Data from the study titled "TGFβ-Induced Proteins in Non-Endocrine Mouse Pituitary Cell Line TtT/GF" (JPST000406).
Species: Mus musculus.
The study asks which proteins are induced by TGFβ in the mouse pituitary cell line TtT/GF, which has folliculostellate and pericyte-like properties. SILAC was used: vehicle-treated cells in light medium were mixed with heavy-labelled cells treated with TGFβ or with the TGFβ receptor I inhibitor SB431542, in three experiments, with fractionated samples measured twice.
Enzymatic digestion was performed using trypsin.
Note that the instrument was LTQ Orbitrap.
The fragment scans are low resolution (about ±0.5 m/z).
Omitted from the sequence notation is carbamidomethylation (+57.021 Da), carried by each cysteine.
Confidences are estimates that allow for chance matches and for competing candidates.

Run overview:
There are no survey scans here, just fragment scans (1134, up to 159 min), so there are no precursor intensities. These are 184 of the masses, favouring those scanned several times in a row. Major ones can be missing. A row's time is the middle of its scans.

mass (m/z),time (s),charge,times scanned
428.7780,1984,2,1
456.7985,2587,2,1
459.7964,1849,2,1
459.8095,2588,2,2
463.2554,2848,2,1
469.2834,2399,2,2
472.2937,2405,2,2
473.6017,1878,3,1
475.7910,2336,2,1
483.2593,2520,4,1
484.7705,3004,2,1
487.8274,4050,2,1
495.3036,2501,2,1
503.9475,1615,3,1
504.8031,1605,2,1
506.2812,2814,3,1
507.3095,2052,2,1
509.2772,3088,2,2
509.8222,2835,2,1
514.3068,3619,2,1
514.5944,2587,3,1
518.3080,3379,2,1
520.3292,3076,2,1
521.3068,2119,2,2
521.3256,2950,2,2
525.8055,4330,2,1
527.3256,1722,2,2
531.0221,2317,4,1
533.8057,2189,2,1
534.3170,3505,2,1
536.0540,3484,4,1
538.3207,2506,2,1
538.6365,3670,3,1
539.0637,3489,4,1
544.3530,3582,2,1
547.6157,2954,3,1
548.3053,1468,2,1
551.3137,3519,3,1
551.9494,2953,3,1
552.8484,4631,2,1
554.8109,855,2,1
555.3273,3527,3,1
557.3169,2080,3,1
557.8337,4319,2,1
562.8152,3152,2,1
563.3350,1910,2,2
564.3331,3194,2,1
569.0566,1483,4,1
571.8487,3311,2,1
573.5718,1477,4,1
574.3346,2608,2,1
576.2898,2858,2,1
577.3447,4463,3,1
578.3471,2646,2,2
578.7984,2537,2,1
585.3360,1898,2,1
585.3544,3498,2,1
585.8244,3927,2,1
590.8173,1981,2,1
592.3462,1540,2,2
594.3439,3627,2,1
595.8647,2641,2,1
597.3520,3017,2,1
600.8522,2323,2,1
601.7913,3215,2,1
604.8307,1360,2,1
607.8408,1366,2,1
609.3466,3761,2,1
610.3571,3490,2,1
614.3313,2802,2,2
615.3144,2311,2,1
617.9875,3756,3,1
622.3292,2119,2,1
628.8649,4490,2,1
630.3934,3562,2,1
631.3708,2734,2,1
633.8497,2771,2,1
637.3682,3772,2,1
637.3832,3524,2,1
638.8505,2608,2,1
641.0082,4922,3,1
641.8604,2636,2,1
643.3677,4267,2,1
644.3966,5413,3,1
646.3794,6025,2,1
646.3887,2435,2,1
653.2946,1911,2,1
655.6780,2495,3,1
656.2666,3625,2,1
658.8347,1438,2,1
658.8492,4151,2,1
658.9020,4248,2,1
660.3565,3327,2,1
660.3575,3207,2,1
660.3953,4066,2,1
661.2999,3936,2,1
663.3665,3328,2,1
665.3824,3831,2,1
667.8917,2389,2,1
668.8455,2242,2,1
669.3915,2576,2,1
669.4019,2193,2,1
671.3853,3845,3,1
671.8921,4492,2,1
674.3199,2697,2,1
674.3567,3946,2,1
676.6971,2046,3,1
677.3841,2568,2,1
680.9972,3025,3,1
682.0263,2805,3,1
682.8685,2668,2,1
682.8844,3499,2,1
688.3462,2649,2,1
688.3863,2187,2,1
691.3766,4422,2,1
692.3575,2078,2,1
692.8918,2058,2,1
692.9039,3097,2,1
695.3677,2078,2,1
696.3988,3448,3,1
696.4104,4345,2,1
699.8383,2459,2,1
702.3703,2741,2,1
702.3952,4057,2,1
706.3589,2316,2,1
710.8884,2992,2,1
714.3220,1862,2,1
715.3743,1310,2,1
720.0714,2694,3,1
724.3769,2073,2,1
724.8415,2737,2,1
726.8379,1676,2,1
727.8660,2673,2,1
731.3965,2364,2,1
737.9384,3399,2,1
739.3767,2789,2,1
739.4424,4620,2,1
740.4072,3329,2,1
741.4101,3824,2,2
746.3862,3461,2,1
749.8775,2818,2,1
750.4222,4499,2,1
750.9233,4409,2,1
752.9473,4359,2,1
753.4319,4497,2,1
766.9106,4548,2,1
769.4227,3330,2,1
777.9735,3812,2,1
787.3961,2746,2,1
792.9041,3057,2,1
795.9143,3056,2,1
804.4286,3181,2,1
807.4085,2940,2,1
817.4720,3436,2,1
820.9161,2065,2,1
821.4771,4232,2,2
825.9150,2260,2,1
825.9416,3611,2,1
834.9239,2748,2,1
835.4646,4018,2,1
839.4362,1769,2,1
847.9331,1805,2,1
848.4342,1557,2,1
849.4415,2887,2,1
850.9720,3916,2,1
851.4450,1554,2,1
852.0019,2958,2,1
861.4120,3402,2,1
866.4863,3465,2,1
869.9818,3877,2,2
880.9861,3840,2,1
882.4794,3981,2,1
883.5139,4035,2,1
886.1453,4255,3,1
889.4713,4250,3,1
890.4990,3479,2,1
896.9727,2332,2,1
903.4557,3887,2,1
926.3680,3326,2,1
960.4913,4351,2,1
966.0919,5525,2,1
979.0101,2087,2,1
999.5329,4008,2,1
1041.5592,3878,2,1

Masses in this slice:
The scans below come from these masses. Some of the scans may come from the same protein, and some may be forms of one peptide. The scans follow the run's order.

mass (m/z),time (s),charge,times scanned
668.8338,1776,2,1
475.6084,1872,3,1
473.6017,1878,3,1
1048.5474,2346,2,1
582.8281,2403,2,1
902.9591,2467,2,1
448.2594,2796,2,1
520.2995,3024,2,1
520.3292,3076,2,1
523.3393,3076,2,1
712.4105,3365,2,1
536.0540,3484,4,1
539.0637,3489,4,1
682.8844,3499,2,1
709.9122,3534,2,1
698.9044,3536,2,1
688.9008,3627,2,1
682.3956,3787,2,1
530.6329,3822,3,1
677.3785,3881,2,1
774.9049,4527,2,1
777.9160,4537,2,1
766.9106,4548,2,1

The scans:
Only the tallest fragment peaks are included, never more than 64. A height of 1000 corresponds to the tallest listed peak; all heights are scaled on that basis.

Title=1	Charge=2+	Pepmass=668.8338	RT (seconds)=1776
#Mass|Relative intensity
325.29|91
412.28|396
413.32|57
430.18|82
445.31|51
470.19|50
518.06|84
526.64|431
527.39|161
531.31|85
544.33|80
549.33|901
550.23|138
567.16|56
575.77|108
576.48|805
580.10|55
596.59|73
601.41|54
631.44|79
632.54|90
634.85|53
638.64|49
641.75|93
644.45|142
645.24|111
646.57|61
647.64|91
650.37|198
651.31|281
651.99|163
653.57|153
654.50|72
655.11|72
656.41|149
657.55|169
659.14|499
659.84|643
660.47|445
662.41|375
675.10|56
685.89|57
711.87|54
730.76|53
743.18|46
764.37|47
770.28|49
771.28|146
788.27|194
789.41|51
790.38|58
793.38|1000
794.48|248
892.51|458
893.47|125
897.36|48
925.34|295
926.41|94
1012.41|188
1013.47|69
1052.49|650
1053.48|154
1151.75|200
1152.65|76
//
Candidate peptides:
#1 GQVCVMIHSGSR(+6) 0.99
Protein: RNA-splicing ligase RtcB homolog (Rtcb, Q99LF4)
Ions assigned:
325.29: y3+
412.28: y4+
549.33: y5+
662.41: y6+
793.38: y7+
892.51: y8+
1052.49: y9+
526.64: y9++
576.48: y10++
445.31: b4+
544.33: b5+
788.27: b7+
925.34: b8+
1012.41: b9+
531.31: y5-H2O+
644.45: y6-H2O+
770.28: b7-H2O+
771.28: b7-NH3+
897.36: a8+
659.84: p-H2O++
413.32: y4+ iso1
550.23: y5+ iso1
789.41: b7+ iso1
794.48: y7+ iso1
893.47: y8+ iso1
926.41: b8+ iso1
1013.47: b9+ iso1
1053.48: y9+ iso1

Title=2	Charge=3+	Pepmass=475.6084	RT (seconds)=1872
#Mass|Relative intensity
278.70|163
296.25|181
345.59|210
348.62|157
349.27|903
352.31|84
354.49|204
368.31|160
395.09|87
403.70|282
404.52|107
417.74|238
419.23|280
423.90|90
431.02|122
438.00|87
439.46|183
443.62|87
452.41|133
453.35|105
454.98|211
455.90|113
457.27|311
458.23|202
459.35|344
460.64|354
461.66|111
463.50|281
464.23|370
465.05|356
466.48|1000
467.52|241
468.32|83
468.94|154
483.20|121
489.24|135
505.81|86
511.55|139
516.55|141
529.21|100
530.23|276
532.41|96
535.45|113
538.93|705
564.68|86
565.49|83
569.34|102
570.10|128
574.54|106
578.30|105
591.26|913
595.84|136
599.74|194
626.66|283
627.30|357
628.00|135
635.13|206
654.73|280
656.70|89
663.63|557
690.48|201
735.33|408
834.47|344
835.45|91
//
Candidate peptides:
#1 VGIQHSLVNQPAR(+6) 0.99
Protein: Polymerase delta-interacting protein 3 (Poldip3, Q8BG81)
Ions assigned:
349.27: y3+
591.26: y5+
690.48: y6+
345.59: y6++
635.13: y11++
663.63: y12++
735.33: b7+
368.31: b7++
834.47: b8+
538.93: b10++
459.35: y4-H2O+
578.30: y10++ or b11-H2O++
835.45: b8+ iso1

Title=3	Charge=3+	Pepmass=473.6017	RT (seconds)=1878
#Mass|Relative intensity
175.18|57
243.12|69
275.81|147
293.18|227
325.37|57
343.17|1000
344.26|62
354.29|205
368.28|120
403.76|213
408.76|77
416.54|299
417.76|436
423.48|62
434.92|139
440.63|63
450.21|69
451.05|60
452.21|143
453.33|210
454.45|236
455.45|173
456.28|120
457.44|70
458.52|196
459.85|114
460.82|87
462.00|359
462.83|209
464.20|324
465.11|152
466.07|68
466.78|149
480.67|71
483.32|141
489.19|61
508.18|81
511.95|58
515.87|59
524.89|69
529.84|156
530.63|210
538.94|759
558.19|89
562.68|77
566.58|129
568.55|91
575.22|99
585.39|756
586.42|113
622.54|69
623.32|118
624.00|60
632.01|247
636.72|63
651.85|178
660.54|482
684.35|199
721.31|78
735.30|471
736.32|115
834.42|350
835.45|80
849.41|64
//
Relative to scan 2, the neutral mass is about 6.02 Da lighter. Recurring here: scan 2's b7+, b7++, b8+ and b10++. Moved by the same mass, divided by the ion's charge: scan 2's y3+ to 343.17, y5+ to 585.39, y6+ to 684.35, y11++ to 632.01, y12++ to 660.54.
Candidate peptides:
#1 VGIQHSLVNQPAR 0.99
Protein: Polymerase delta-interacting protein 3 (Poldip3, Q8BG81)
Ions assigned:
175.18: y1+
343.17: y3+
585.39: y5+
293.18: y5++
684.35: y6+
575.22: y10++
632.01: y11++
660.54: y12++
735.30: b7+
368.28: b7++
834.42: b8+
417.76: b8++
538.94: b10++
408.76: b8-H2O++
529.84: b10-H2O++
586.42: y5+ iso1
736.32: b7+ iso1
835.45: b8+ iso1

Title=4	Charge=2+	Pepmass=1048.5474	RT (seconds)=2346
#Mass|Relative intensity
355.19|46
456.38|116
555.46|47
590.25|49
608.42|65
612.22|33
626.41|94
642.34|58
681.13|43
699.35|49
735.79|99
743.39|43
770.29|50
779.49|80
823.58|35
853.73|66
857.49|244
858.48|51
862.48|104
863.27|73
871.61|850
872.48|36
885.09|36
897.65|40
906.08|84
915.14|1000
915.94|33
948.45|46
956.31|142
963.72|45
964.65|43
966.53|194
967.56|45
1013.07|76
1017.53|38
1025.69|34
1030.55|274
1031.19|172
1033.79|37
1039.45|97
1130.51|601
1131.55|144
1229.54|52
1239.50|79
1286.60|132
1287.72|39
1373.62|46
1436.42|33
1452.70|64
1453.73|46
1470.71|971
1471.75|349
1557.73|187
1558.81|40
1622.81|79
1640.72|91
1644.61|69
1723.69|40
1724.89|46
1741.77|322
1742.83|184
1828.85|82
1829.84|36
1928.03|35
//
Candidate peptides:
#1 APVSPSSPSGVSSVNTSVTTTK(+6) 0.99
Protein: Golgin subfamily A member 5 (Golga5, Q9QYE6)
Ions assigned:
456.38: y4+
555.46: y5+
642.34: y6+
743.39: y7+
857.49: y8+
956.31: y9+
1130.51: y11+
1229.54: y12+
1286.60: y13+
1373.62: y14+
1470.71: y15+
735.79: y15++
1557.73: y16+
779.49: y16++
1644.61: y17+
1741.77: y18+
871.61: y18++
1828.85: y19+
915.14: y19++
1928.03: y20+
1013.07: y21++
626.41: b7+
966.53: b11+
1239.50: b14+
1640.72: b18+
1452.70: y15-H2O+
770.29: y16-H2O++
862.48: y18-H2O++
906.08: y19-H2O++
948.45: b11-H2O+
1622.81: b18-H2O+
1039.45: p-H2O++
858.48: y8+ iso1
967.56: b11+ iso1
1131.55: y11+ iso1
1287.72: y13+ iso1
1471.75: y15+ iso1
1558.81: y16+ iso1
1742.83: y18+ iso1
1829.84: y19+ iso1

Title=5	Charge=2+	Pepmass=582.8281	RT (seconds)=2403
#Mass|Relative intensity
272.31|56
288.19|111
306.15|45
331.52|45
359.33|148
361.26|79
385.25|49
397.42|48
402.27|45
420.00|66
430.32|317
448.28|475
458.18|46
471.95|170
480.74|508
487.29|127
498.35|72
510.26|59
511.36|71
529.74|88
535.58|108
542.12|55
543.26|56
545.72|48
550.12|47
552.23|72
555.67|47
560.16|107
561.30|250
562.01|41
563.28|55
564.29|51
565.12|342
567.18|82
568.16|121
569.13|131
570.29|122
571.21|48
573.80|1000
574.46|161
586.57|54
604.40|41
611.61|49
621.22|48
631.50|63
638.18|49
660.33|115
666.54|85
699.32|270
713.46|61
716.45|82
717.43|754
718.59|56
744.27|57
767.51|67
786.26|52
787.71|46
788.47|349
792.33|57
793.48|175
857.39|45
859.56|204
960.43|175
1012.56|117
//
Candidate peptides:
#1 GFTAAGVLSAHK(+6) 0.99
Protein: Pyrroline-5-carboxylate reductase 2 (Pycr2, Q922Q4)
Ions assigned:
361.26: y3+
448.28: y4+
561.30: y5+
660.33: y6+
717.43: y7+
359.33: y7++
788.47: y8+
859.56: y9+
430.32: y9++
960.43: y10+
480.74: y10++
306.15: b3+
604.40: b7+
1012.56: b11+
543.26: y5-H2O+
471.95: y10-H2O++
288.19: b3-H2O+
487.29: b6-H2O+
699.32: b8-H2O+
857.39: b10-H2O+
573.80: p-H2O++
718.59: y7+ iso1

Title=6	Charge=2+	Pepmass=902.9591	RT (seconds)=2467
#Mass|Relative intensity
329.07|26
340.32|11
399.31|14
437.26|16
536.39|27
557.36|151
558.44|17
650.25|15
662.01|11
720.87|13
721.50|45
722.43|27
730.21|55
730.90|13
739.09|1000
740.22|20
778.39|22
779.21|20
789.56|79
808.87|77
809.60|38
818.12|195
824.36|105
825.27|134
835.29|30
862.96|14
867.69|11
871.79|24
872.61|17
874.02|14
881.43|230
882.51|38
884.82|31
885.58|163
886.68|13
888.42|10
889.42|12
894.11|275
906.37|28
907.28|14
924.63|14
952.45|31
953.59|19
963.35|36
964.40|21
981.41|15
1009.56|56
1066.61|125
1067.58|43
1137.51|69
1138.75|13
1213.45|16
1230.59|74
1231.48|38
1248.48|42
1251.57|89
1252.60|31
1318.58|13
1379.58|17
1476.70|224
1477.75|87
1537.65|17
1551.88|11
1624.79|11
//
Candidate peptides:
#1 AVGTPGANAGGAGPGISAMSR(+6) 0.99
Protein: Protein PRRC2A (Prrc2a, Q7TSC1)
Ions assigned:
557.36: y5+
824.36: y8+
881.43: y9+
952.45: y10+
1009.56: y11+
1066.61: y12+
1137.51: y13+
1251.57: y14+
1476.70: y17+
789.56: y18++
818.12: y19++
329.07: b4+
1248.48: b16+
808.87: y19-H2O++
536.39: b7-H2O+
721.50: b9-H2O+
778.39: b10-H2O+
835.29: b11-H2O+
906.37: b12-H2O+
963.35: b13-H2O+
1230.59: b16-H2O+
825.27: a11+
739.09: y17++ or b9+
894.11: p-H2O++
558.44: y5+ iso1
882.51: y9+ iso1
953.59: y10+ iso1
1067.58: y12+ iso1
1252.60: y14+ iso1
1477.75: y17+ iso1

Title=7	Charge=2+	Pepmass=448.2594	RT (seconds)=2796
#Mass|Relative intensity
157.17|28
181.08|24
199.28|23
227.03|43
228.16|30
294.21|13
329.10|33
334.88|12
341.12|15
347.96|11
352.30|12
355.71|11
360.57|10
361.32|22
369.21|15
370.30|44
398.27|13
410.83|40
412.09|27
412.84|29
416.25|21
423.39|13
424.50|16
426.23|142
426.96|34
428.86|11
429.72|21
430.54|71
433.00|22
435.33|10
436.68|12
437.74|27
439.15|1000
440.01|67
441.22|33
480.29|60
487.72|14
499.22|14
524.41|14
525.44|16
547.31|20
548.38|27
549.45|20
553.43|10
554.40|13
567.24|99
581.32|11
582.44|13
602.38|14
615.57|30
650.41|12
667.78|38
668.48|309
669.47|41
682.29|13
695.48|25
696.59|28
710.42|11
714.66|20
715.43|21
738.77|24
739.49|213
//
Candidate peptides:
#1 GVATSWLR(+6) 0.99
Protein: NADPH--cytochrome P450 reductase (Por, P37040)
Ions assigned:
181.08: y1+
480.29: y3+
567.24: y4+
668.48: y5+
739.49: y6+
157.17: b2+
329.10: b4+
416.25: b5+
715.43: b7+
439.15: p-H2O++
669.47: y5+ iso1

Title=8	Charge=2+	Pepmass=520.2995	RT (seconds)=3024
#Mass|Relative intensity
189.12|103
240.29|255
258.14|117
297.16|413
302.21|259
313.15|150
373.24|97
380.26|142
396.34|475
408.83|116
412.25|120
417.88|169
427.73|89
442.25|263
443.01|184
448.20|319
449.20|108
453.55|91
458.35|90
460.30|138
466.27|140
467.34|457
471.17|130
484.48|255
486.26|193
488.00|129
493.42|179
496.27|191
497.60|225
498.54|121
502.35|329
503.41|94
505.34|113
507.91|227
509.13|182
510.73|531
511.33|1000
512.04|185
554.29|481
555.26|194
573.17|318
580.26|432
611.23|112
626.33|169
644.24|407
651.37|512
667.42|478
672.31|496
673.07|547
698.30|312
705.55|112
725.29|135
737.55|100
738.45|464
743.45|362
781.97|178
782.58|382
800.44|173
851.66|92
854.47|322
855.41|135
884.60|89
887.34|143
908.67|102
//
Candidate peptides:
#1 GSIMALAVGSK(+6) 0.99
Protein: Collagen alpha-3(VI) chain (Col6a3, E9PWQ3)
Ions assigned:
240.29: y2+
297.16: y3+
396.34: y4+
467.34: y5+
580.26: y6+
651.37: y7+
782.58: y8+
448.20: y9++
258.14: b3+
460.30: b5+
573.17: b6+
644.24: b7+
743.45: b8+
800.44: b9+
887.34: b10+
442.25: b5-H2O+
626.33: b7-H2O+
511.33: p-H2O++

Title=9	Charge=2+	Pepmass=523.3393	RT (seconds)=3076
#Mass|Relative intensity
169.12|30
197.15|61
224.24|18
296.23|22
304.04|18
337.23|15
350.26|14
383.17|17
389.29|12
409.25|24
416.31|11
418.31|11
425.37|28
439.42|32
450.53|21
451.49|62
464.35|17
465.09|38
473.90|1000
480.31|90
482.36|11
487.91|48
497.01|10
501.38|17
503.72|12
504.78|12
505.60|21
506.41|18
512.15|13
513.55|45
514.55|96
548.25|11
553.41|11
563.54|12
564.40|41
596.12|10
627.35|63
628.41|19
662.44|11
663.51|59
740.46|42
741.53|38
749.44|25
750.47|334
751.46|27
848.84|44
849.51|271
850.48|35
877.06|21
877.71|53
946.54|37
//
Candidate peptides:
#1 VPVSVNLLAK(+6) 0.99
Protein: Ribosomal L1 domain-containing protein 1 (Rsl1d1, Q8BVY0)
Ions assigned:
337.23: y3+
564.40: y5+
663.51: y6+
750.47: y7+
849.51: y8+
425.37: y8++
946.54: y9+
473.90: y9++
197.15: b2+
296.23: b3+
169.12: a2+
514.55: p-H2O++
751.46: y7+ iso1
850.48: y8+ iso1

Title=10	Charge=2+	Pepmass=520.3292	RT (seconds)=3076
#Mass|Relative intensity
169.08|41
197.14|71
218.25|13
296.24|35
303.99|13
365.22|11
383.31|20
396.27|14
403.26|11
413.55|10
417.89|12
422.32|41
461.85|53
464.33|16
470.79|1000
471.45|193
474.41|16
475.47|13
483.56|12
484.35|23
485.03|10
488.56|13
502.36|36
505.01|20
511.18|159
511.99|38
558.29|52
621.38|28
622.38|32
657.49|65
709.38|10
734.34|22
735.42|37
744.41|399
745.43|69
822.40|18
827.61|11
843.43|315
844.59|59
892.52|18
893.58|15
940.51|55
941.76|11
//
Relative to scan 9, the neutral mass is about 6.02 Da lighter. The peaks in common include that scan's b2+ and b3+. Moved by the same mass, divided by the ion's charge: scan 9's y5+ to 558.29, y6+ to 657.49, y7+ to 744.41, y8+ to 843.43, y8++ to 422.32.
Candidate peptides:
#1 VPVSVNLLAK 0.99
Protein: Ribosomal L1 domain-containing protein 1 (Rsl1d1, Q8BVY0)
Ions assigned:
558.29: y5+
657.49: y6+
744.41: y7+
843.43: y8+
422.32: y8++
940.51: y9+
470.79: y9++
197.14: b2+
296.24: b3+
383.31: b4+
461.85: y9-H2O++
169.08: a2+
511.18: p-H2O++
745.43: y7+ iso1
844.59: y8+ iso1

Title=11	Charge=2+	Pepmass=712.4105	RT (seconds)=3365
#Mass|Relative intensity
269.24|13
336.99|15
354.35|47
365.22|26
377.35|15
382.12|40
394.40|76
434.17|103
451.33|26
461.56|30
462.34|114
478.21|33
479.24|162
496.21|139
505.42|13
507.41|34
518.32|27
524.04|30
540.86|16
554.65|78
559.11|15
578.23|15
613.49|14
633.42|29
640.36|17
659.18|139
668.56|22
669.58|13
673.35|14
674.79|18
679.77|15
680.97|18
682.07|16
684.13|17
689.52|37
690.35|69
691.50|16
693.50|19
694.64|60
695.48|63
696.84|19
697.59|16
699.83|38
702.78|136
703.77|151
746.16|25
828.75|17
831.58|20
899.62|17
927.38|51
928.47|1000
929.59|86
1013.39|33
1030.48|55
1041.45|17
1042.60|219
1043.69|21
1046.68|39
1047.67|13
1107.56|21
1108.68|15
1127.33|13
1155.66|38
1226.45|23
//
Candidate peptides:
#1 GPNLNPNPLINVR(+6) 0.99
Protein: Membralin (Tmem259, Q8CIV2)
Ions assigned:
394.40: y3+
507.41: y4+
831.58: y7+
928.47: y8+
1042.60: y9+
1155.66: y10+
382.12: b4+
496.21: b5+
1030.48: b10+
365.22: b4-NH3+
478.21: b5-H2O+
479.24: b5-NH3+
690.35: b7-NH3+
1013.39: b10-NH3+
691.50: b7-NH3+ iso1
929.59: y8+ iso1
1043.69: y9+ iso1

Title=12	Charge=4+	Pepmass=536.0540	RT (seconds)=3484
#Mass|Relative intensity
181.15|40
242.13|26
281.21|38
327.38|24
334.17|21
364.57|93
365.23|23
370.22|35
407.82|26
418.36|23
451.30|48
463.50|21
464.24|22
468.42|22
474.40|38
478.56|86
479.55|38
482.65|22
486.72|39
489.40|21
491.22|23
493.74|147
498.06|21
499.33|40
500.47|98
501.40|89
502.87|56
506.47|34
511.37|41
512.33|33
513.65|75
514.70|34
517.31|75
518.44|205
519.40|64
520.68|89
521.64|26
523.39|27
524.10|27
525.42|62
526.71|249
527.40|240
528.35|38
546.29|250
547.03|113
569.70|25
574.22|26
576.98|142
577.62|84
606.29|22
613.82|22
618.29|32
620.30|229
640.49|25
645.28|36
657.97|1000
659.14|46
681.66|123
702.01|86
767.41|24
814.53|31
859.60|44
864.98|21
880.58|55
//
Candidate peptides:
#1 VALEGLRPTIPPGISPHVCK 0.98
Protein: Scaffold protein ILK (Ilk, O55222)
Ions assigned:
546.29: y10++
702.01: y13++
520.68: y14+++
864.98: y16++
620.30: y17+++
657.97: y18+++
681.66: y19+++
364.57: y10+++ or y6++

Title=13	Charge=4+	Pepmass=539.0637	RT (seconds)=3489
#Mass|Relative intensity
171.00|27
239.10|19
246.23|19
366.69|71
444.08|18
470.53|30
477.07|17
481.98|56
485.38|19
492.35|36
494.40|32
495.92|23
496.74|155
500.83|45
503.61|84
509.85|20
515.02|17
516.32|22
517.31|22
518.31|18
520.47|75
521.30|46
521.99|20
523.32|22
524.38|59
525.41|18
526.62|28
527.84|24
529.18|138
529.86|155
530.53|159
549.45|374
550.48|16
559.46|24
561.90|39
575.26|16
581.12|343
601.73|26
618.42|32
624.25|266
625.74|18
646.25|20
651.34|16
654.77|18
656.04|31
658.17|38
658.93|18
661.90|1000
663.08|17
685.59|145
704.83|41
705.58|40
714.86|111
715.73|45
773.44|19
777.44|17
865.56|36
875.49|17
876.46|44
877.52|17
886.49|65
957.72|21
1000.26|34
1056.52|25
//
Compared with scan 12, the neutral mass is about 12.04 Da heavier. Shifted by that mass, divided by the ion's charge: scan 12's y17+++ to 624.25, y18+++ to 661.90, y19+++ to 685.59.
Candidate peptides:
#1 VALEGLR(+6)PTIPPGISPHVCK(+6) 0.99
Protein: Scaffold protein ILK (Ilk, O55222)
Ions assigned:
500.83: y9++
704.83: y13++
581.12: y16+++
624.25: y17+++
661.90: y18+++
685.59: y19+++
171.00: b2+
1056.52: b10+
529.18: b10++
886.49: y8-NH3+
549.45: y10++ or y4+

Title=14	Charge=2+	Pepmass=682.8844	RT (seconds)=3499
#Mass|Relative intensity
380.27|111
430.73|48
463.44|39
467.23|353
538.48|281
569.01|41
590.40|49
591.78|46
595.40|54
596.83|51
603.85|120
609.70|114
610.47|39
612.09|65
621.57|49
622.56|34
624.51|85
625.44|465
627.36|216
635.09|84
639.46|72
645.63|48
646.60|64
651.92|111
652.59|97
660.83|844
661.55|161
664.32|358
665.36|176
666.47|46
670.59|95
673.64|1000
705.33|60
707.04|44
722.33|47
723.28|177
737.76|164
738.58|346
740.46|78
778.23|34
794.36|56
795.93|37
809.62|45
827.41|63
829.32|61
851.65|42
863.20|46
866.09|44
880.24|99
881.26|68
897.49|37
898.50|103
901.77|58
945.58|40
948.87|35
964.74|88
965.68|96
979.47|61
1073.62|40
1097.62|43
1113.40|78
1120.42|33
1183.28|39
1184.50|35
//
Candidate peptides:
#1 ASLQNLLSASQAR(+6) 0.99
Protein: Fumarylacetoacetase (Fah, P35505)
Ions assigned:
380.27: y3+
467.23: y4+
538.48: y5+
625.44: y6+
738.58: y7+
851.65: y8+
965.68: y9+
603.85: y11++
627.36: b6+
740.46: b7+
827.41: b8+
898.50: b9+
722.33: b7-H2O+
809.62: b8-H2O+
673.64: p-H2O++

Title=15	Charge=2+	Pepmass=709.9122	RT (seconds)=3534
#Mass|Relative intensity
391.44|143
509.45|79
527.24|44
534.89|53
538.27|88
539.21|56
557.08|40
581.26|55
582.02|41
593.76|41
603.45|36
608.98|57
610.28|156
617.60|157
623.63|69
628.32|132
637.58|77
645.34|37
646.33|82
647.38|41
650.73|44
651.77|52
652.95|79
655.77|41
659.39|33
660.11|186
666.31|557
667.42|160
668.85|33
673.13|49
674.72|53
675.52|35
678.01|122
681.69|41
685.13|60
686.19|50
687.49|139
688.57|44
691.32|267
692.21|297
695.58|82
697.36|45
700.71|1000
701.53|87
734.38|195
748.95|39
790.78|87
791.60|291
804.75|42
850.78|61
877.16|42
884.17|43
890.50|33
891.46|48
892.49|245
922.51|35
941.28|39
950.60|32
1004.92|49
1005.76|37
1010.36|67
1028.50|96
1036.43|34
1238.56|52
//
Candidate peptides:
#1 LATQLTGPVM(ox)PIR(+6) 0.99
Protein: Large ribosomal subunit protein eL13 (Rpl13, P47963)
Ions assigned:
391.44: y3+
538.27: y4+
734.38: y6+
791.60: y7+
892.49: y8+
527.24: b5+
628.32: b6+
1028.50: b10+
1238.56: b12+
610.28: b6-H2O+
700.71: p-H2O++

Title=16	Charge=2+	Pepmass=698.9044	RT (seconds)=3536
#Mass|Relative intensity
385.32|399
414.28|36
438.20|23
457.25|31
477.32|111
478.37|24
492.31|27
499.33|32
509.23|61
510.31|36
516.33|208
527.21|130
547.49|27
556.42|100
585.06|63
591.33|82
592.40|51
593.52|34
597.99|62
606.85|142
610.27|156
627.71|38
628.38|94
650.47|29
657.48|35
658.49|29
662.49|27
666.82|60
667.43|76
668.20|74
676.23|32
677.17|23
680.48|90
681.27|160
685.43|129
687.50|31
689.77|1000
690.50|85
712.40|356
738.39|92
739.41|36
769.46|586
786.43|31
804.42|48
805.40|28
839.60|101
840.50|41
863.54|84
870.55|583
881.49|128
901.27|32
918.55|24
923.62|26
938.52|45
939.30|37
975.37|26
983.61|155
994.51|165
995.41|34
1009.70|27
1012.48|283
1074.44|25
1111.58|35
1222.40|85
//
Against scan 15, this peptide measures about 22.02 Da lighter. The peaks in common include that scan's b5+ and b6+. Shifted by that mass: scan 15's y4+ to 516.33, y6+ to 712.40, y7+ to 769.46, y8+ to 870.55.
Candidate peptides:
#1 LATQLTGPVMPIR 0.99
Protein: Large ribosomal subunit protein eL13 (Rpl13, P47963)
Ions assigned:
385.32: y3+
516.33: y4+
712.40: y6+
769.46: y7+
870.55: y8+
983.61: y9+
492.31: y9++
1111.58: y10+
556.42: y10++
606.85: y11++
414.28: b4+
527.21: b5+
628.38: b6+
685.43: b7+
881.49: b9+
1012.48: b10+
509.23: b5-H2O+
667.43: b7-H2O+
863.54: b9-H2O+
994.51: b10-H2O+
689.77: p-H2O++
995.41: b10-H2O+ iso1

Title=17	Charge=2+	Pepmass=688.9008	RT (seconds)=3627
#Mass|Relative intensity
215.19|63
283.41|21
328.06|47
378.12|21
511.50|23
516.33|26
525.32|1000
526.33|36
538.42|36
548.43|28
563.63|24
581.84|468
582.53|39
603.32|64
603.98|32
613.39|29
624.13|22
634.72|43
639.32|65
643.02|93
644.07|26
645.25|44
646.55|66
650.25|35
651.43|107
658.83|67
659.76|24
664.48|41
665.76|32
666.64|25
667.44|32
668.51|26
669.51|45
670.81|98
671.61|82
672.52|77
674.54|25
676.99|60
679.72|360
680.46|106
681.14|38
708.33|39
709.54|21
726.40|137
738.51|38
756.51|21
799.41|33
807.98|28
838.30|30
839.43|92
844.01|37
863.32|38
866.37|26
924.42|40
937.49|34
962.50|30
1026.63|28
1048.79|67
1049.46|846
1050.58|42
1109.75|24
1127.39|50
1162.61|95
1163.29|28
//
Candidate peptides:
#1 TIIPLISQCTPK(+6) 0.99
Protein: Malate dehydrogenase, mitochondrial (Mdh2, P08249)
Ions assigned:
639.32: y5+
726.40: y6+
839.43: y7+
1049.46: y9+
525.32: y9++
1162.61: y10+
581.84: y10++
215.19: b2+
538.42: b5+
651.43: b6+
738.51: b7+
1026.63: b9+
708.33: y6-H2O+
679.72: p-H2O++
1050.58: y9+ iso1

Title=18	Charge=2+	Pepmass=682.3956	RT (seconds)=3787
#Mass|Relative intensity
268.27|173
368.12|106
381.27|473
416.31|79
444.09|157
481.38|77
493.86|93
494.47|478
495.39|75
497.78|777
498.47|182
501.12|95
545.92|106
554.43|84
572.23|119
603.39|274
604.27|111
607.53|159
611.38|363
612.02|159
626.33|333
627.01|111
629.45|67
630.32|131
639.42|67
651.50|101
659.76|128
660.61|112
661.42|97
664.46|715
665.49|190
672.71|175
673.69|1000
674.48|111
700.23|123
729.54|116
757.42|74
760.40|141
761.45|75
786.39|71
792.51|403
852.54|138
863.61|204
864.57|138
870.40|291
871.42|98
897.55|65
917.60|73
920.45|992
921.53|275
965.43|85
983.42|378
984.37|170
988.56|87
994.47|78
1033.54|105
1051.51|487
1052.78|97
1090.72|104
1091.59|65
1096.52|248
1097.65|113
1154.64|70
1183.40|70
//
Candidate peptides:
#1 AAMGLGAQGLILSR(+6) 0.99
Protein: 2-hydroxyacyl-CoA lyase 2 (Ilvbl, Q8BU33)
Ions assigned:
268.27: y2+
381.27: y3+
494.47: y4+
607.53: y5+
664.46: y6+
792.51: y7+
863.61: y8+
920.45: y9+
1033.54: y10+
1090.72: y11+
545.92: y11++
611.38: y12++
444.09: b5+
501.12: b6+
572.23: b7+
700.23: b8+
757.42: b9+
870.40: b10+
983.42: b11+
1096.52: b12+
554.43: b7-H2O+
852.54: b10-H2O+
965.43: b11-H2O+
416.31: a5+
673.69: p-H2O++
495.39: y4+ iso1
665.49: y6+ iso1
864.57: y8+ iso1
871.42: b10+ iso1
921.53: y9+ iso1
984.37: b11+ iso1
1091.59: y11+ iso1
1097.65: b12+ iso1

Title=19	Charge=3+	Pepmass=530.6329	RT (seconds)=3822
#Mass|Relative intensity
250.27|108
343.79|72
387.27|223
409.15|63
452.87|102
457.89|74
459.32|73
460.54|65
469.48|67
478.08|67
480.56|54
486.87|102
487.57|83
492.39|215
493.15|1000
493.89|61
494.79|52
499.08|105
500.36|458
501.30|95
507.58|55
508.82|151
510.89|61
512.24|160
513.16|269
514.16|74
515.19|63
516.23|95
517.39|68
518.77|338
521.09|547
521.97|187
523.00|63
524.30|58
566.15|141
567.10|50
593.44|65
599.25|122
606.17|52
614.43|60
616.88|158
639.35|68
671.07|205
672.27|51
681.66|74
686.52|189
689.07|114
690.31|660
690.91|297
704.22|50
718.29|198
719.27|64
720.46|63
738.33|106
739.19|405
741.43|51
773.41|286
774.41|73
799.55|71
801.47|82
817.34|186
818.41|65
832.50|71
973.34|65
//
Candidate peptides:
#1 LPFTAMGVSSVIHPK(+6) 0.99
Protein: Oxygen-dependent coproporphyrinogen-III oxidase, mitochondrial (Cpox, P36552)
Ions assigned:
250.27: y2+
500.36: y4+
599.25: y5+
686.52: y6+
773.41: y7+
566.15: y11++
616.88: y12++
690.31: y13++
739.19: y14++
493.15: y14+++
459.32: b4+
718.29: b7+
817.34: b8+
452.87: b9++
671.07: b13++
512.24: b5-H2O+
387.27: y3+ or y7++
501.30: y4+ iso1
774.41: y7+ iso1
818.41: b8+ iso1

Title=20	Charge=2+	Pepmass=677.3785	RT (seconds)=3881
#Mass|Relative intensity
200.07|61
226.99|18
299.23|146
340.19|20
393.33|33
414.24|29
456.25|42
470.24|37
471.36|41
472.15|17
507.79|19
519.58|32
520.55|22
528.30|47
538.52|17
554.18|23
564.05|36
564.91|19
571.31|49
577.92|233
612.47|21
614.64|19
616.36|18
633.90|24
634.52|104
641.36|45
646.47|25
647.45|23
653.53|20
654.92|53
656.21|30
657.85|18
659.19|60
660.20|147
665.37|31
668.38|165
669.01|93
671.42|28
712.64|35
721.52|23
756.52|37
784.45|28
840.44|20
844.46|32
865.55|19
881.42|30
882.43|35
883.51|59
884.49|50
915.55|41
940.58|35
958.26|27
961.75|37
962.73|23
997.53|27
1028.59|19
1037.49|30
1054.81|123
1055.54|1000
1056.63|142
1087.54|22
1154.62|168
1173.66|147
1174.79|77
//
Candidate peptides:
#1 AQVPSSLGSLFNK(+6) 0.99
Protein: Armadillo repeat-containing X-linked protein 3 (Armcx3, Q8BHS6)
Ions assigned:
414.24: y3+
671.42: y6+
784.45: y7+
1055.54: y10+
528.30: y10++
1154.62: y11+
577.92: y11++
200.07: b2+
299.23: b3+
1087.54: b11+
1037.49: y10-H2O+
665.37: b7-H2O+
1173.66: a12+
668.38: p-H2O++
1056.63: y10+ iso1

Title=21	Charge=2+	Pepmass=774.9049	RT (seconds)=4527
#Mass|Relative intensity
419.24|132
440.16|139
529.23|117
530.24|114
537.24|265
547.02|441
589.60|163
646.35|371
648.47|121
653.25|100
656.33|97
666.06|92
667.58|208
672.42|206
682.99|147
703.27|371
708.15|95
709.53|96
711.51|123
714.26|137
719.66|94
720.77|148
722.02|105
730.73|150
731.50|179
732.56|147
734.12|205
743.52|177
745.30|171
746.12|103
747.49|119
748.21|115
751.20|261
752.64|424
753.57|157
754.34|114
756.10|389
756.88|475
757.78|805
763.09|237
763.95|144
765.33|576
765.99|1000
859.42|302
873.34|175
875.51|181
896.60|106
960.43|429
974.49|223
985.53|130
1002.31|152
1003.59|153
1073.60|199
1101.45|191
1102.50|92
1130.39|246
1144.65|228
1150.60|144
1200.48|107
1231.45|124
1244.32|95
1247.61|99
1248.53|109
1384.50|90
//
Candidate peptides:
#1 GM(ox)LSALTNVVQNTGK 0.99
Protein: Protein Noxp20 (Fam114a1, Q9D281)
Ions assigned:
419.24: y4+
646.35: y6+
745.30: y7+
859.42: y8+
960.43: y9+
1073.60: y10+
537.24: y10++
1144.65: y11+
529.23: y5-H2O+
985.53: b10-NH3+
974.49: a10+
765.99: p-H2O++
746.12: y7+ iso1

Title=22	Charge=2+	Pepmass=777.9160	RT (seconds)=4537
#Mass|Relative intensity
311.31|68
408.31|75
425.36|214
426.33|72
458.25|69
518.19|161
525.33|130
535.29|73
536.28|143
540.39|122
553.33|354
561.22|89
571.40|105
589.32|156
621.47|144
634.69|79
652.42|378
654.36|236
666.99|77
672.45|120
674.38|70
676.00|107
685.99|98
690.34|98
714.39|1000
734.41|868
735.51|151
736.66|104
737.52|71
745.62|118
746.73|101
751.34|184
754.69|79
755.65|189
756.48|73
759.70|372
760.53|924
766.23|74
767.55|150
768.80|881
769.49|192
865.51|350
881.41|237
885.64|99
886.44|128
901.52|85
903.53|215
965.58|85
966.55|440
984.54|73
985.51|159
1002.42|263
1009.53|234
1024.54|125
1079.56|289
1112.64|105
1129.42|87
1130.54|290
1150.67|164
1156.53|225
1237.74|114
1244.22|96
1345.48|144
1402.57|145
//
Against scan 21, the neutral mass is about 6.02 Da heavier. Shifted by that mass: scan 21's y4+ to 425.36, y6+ to 652.42, y7+ to 751.34, y8+ to 865.51, y9+ to 966.55.
Candidate peptides:
#1 GM(ox)LSALTNVVQNTGK(+6) 0.99
Protein: Protein Noxp20 (Fam114a1, Q9D281)
Ions assigned:
311.31: y3+
425.36: y4+
553.33: y5+
652.42: y6+
751.34: y7+
865.51: y8+
966.55: y9+
1079.56: y10+
540.39: y10++
1150.67: y11+
1237.74: y12+
676.00: y13++
589.32: b6+
690.34: b7+
903.53: b9+
1002.42: b10+
1130.54: b11+
1402.57: b14+
408.31: y4-NH3+
535.29: y5-H2O+
536.28: y5-NH3+
734.41: y7-NH3+
666.99: y13-H2O++
458.25: b5-H2O+
571.40: b6-H2O+
672.45: b7-H2O+
886.44: b9-NH3+
984.54: b10-H2O+
985.51: b10-NH3+
1112.64: b11-H2O+
561.22: a6+
768.80: p-H2O++
426.33: y4+ iso1
735.51: y7-NH3+ iso1

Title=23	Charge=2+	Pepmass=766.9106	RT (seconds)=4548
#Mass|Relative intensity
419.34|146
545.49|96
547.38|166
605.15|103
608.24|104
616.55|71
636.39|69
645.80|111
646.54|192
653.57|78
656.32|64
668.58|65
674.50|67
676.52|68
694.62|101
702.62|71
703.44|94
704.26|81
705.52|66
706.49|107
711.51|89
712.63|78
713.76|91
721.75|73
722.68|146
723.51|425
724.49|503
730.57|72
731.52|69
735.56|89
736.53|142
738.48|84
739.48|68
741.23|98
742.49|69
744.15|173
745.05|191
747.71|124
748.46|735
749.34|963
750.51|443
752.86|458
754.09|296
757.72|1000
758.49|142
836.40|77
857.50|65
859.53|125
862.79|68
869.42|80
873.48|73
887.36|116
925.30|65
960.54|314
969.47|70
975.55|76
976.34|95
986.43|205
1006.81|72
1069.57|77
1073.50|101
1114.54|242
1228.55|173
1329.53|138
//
Against scan 21, this peptide measures about 15.99 Da lighter. Shared peaks include scan 21's y4+, y6+, y8+, y9+ and y10+.
Candidate peptides:
#1 GMLSALTNVVQNTGK 0.99
Protein: Protein Noxp20 (Fam114a1, Q9D281)
Ions assigned:
419.34: y4+
547.38: y5+
646.54: y6+
859.53: y8+
960.54: y9+
1073.50: y10+
616.55: y12++
738.48: y14++
674.50: b7+
887.36: b9+
986.43: b10+
1114.54: b11+
1228.55: b12+
1329.53: b13+
656.32: b7-H2O+
869.42: b9-H2O+
969.47: b10-NH3+
757.72: p-H2O++

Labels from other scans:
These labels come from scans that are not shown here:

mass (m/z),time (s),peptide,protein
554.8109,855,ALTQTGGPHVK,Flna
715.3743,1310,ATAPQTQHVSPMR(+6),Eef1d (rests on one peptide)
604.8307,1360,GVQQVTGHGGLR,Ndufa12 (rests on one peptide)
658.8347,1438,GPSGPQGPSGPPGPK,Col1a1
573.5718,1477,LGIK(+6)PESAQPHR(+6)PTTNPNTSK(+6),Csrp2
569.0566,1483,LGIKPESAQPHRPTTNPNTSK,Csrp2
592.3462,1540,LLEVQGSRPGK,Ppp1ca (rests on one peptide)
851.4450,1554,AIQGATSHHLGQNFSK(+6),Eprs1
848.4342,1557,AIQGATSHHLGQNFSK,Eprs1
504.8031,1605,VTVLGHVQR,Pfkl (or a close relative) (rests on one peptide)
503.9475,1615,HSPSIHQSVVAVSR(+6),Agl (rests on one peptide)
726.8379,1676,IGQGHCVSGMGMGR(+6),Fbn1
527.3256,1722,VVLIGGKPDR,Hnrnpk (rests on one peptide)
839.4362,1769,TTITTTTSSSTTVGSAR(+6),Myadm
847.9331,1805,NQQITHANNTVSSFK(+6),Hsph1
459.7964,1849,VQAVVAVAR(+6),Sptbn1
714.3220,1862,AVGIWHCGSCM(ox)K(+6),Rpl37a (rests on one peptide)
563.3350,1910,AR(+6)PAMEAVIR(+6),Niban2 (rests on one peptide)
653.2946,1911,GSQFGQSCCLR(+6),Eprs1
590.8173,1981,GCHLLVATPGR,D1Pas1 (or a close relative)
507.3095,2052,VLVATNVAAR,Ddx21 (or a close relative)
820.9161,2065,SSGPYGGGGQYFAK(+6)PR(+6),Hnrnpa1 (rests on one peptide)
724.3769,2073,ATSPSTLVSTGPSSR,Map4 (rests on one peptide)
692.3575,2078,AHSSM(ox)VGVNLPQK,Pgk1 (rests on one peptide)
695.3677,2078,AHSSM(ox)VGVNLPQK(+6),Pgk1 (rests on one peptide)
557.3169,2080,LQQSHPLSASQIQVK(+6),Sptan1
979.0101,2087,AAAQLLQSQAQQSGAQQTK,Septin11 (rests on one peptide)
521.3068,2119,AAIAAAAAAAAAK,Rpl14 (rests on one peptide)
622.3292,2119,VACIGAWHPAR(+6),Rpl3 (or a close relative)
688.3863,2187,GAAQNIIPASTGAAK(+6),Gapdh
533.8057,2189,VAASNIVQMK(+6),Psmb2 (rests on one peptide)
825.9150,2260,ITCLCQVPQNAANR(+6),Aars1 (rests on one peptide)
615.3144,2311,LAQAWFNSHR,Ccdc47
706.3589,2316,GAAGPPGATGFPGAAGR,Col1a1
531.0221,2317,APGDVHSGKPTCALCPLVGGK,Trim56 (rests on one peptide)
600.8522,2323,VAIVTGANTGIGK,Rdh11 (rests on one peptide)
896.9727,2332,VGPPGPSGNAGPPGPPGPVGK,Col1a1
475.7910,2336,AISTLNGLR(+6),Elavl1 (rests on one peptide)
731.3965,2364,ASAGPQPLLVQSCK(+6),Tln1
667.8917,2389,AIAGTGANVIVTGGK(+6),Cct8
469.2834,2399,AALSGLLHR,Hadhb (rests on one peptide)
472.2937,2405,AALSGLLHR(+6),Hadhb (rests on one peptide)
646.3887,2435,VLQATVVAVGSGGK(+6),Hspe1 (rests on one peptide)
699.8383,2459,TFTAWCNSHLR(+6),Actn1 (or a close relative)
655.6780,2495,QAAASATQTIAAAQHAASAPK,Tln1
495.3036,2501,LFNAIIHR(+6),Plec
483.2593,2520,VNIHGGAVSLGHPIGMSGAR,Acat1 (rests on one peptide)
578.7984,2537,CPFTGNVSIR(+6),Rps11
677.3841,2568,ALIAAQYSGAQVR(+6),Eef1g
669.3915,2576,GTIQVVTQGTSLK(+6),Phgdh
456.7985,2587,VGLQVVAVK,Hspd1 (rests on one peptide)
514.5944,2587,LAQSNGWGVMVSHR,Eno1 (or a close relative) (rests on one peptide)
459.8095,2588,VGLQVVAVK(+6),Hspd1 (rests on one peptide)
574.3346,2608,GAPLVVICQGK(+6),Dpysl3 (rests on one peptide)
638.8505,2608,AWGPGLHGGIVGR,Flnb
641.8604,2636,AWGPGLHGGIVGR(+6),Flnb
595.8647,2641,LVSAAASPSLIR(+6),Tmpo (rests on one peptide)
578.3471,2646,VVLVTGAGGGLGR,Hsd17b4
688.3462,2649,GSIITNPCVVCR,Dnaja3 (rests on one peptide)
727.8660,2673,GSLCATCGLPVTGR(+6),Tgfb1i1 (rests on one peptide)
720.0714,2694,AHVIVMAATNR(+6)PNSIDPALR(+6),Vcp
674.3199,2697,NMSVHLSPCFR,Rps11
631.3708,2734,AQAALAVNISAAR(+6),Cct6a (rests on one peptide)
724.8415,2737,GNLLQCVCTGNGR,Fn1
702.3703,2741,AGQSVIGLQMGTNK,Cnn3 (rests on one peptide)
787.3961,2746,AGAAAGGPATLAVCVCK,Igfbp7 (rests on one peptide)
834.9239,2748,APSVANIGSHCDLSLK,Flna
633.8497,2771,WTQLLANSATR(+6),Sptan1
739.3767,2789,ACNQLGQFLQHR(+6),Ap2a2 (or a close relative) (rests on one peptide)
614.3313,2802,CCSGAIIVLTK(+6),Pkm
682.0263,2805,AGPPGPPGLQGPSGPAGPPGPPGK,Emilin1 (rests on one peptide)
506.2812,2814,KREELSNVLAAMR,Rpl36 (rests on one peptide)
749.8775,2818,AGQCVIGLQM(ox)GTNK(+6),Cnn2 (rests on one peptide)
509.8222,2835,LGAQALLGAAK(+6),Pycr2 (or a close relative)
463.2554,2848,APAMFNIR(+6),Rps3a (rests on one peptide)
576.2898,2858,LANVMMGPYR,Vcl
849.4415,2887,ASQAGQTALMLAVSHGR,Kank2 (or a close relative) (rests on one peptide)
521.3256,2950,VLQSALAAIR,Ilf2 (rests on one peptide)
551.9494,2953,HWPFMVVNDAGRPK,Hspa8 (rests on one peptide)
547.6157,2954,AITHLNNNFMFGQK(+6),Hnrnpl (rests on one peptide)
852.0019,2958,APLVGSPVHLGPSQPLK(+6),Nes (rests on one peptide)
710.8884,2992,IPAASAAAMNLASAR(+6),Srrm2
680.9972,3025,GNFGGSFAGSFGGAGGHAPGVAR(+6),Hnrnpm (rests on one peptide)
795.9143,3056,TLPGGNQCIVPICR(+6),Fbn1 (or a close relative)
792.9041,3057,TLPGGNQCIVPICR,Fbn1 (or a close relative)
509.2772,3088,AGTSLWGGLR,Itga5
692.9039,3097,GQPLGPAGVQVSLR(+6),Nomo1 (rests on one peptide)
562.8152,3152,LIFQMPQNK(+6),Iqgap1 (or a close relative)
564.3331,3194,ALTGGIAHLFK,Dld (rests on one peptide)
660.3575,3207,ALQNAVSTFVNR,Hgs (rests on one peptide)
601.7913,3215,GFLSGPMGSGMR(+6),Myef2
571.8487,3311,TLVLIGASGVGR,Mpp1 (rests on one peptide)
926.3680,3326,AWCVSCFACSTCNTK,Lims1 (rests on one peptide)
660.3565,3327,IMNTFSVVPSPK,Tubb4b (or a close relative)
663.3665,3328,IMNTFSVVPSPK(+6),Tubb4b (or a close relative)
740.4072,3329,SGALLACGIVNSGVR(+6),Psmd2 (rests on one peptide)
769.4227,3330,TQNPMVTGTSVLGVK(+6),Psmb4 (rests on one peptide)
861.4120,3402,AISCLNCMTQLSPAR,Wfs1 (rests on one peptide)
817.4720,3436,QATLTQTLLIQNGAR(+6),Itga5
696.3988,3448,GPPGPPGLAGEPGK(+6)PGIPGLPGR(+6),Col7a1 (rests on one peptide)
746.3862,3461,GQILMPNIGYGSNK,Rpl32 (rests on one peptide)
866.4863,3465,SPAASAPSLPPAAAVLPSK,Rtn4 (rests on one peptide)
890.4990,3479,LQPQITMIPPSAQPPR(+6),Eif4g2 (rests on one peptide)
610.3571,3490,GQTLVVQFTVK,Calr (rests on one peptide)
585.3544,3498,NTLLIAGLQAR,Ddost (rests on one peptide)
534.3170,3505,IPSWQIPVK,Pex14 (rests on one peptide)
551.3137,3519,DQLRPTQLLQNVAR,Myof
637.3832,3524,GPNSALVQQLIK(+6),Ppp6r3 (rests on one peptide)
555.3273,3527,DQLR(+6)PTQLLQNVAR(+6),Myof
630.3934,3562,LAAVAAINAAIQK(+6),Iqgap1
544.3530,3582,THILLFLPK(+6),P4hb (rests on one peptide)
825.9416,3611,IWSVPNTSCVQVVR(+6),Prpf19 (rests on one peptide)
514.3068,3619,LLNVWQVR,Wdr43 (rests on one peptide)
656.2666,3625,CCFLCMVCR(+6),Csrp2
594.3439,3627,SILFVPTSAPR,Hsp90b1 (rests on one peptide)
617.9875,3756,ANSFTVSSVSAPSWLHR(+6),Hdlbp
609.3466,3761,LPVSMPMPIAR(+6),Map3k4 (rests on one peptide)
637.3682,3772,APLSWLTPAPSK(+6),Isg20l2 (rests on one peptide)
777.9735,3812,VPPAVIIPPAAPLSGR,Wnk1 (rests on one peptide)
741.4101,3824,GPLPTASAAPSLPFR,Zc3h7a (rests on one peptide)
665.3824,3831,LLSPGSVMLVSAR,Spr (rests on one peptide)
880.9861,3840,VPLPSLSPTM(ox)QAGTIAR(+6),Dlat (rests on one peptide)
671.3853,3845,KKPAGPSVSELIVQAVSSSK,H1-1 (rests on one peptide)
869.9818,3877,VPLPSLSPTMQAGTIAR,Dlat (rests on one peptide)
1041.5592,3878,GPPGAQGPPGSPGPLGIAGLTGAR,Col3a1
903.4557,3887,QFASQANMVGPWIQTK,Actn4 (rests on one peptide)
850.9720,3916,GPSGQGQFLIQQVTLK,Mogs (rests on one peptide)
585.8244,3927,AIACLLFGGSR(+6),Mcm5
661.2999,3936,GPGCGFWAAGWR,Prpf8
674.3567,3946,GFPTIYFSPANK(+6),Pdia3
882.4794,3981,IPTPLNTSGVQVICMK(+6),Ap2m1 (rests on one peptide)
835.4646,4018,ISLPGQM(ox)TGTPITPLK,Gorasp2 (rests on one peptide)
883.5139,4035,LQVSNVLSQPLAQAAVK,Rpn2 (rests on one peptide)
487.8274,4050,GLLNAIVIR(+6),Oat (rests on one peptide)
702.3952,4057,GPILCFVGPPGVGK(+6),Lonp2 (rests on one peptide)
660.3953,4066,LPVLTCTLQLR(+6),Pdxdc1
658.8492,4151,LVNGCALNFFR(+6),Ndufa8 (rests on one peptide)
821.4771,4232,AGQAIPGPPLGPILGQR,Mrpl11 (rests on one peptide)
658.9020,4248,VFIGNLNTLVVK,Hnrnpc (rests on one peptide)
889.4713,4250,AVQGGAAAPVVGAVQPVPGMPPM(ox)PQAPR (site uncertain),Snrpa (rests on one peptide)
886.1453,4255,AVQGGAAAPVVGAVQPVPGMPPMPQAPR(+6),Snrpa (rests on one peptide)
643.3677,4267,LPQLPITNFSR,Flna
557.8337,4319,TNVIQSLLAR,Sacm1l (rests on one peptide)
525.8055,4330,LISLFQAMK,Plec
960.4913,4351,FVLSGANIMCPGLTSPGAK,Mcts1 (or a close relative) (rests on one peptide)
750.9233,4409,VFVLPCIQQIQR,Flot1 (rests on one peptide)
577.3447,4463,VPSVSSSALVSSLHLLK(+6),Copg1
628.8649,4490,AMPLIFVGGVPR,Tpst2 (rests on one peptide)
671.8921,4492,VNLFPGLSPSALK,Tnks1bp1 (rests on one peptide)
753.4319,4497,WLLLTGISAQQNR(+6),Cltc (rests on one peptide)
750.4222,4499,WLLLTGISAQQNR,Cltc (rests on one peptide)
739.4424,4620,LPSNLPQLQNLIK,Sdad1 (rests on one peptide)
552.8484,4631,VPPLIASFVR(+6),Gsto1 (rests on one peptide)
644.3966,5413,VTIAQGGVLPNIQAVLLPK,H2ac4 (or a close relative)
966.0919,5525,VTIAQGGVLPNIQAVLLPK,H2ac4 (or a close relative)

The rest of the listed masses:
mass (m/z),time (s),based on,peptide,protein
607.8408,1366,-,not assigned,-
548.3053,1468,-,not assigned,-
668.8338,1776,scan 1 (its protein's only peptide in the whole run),GQVCVMIHSGSR(+6),Rtcb (rests on one peptide)
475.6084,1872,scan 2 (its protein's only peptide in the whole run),VGIQHSLVNQPAR(+6),Poldip3 (rests on one peptide)
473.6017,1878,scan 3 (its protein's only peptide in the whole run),VGIQHSLVNQPAR,Poldip3 (rests on one peptide)
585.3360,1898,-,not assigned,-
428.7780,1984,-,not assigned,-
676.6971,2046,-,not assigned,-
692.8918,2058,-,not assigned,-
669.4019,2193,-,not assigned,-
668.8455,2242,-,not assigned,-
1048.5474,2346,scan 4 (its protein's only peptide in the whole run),APVSPSSPSGVSSVNTSVTTTK(+6),Golga5 (rests on one peptide)
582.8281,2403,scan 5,GFTAAGVLSAHK(+6),Pycr2
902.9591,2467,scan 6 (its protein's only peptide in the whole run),AVGTPGANAGGAGPGISAMSR(+6),Prrc2a (rests on one peptide)
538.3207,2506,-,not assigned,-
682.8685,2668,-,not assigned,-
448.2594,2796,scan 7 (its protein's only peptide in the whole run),GVATSWLR(+6),Por (rests on one peptide)
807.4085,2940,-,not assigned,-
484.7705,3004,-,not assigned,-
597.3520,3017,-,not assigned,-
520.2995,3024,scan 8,GSIMALAVGSK(+6),Col6a3
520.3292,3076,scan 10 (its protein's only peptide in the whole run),VPVSVNLLAK,Rsl1d1 (rests on one peptide)
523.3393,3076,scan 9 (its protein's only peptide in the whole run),VPVSVNLLAK(+6),Rsl1d1 (rests on one peptide)
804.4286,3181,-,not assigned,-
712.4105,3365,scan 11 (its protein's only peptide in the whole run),GPNLNPNPLINVR(+6),Tmem259 (rests on one peptide)
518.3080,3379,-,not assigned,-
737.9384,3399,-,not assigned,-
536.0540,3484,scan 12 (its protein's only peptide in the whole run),VALEGLRPTIPPGISPHVCK,Ilk (rests on one peptide)
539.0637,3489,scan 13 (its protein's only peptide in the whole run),VALEGLR(+6)PTIPPGISPHVCK(+6),Ilk (rests on one peptide)
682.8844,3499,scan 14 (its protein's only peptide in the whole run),ASLQNLLSASQAR(+6),Fah (rests on one peptide)
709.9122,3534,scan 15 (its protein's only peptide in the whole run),LATQLTGPVM(ox)PIR(+6),Rpl13 (rests on one peptide)
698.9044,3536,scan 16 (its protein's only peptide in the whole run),LATQLTGPVMPIR,Rpl13 (rests on one peptide)
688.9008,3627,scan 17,TIIPLISQCTPK(+6),Mdh2
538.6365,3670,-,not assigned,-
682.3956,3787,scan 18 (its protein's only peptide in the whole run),AAMGLGAQGLILSR(+6),Ilvbl (rests on one peptide)
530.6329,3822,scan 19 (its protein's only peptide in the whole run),LPFTAMGVSSVIHPK(+6),Cpox (rests on one peptide)
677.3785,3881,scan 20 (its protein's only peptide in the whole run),AQVPSSLGSLFNK(+6),Armcx3 (rests on one peptide)
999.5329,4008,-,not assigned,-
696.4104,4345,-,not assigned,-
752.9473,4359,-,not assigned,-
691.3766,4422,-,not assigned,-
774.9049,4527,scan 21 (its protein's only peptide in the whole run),GM(ox)LSALTNVVQNTGK,Fam114a1 (rests on one peptide)
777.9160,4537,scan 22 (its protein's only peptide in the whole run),GM(ox)LSALTNVVQNTGK(+6),Fam114a1 (rests on one peptide)
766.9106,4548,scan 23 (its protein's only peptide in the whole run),GMLSALTNVVQNTGK,Fam114a1 (rests on one peptide)
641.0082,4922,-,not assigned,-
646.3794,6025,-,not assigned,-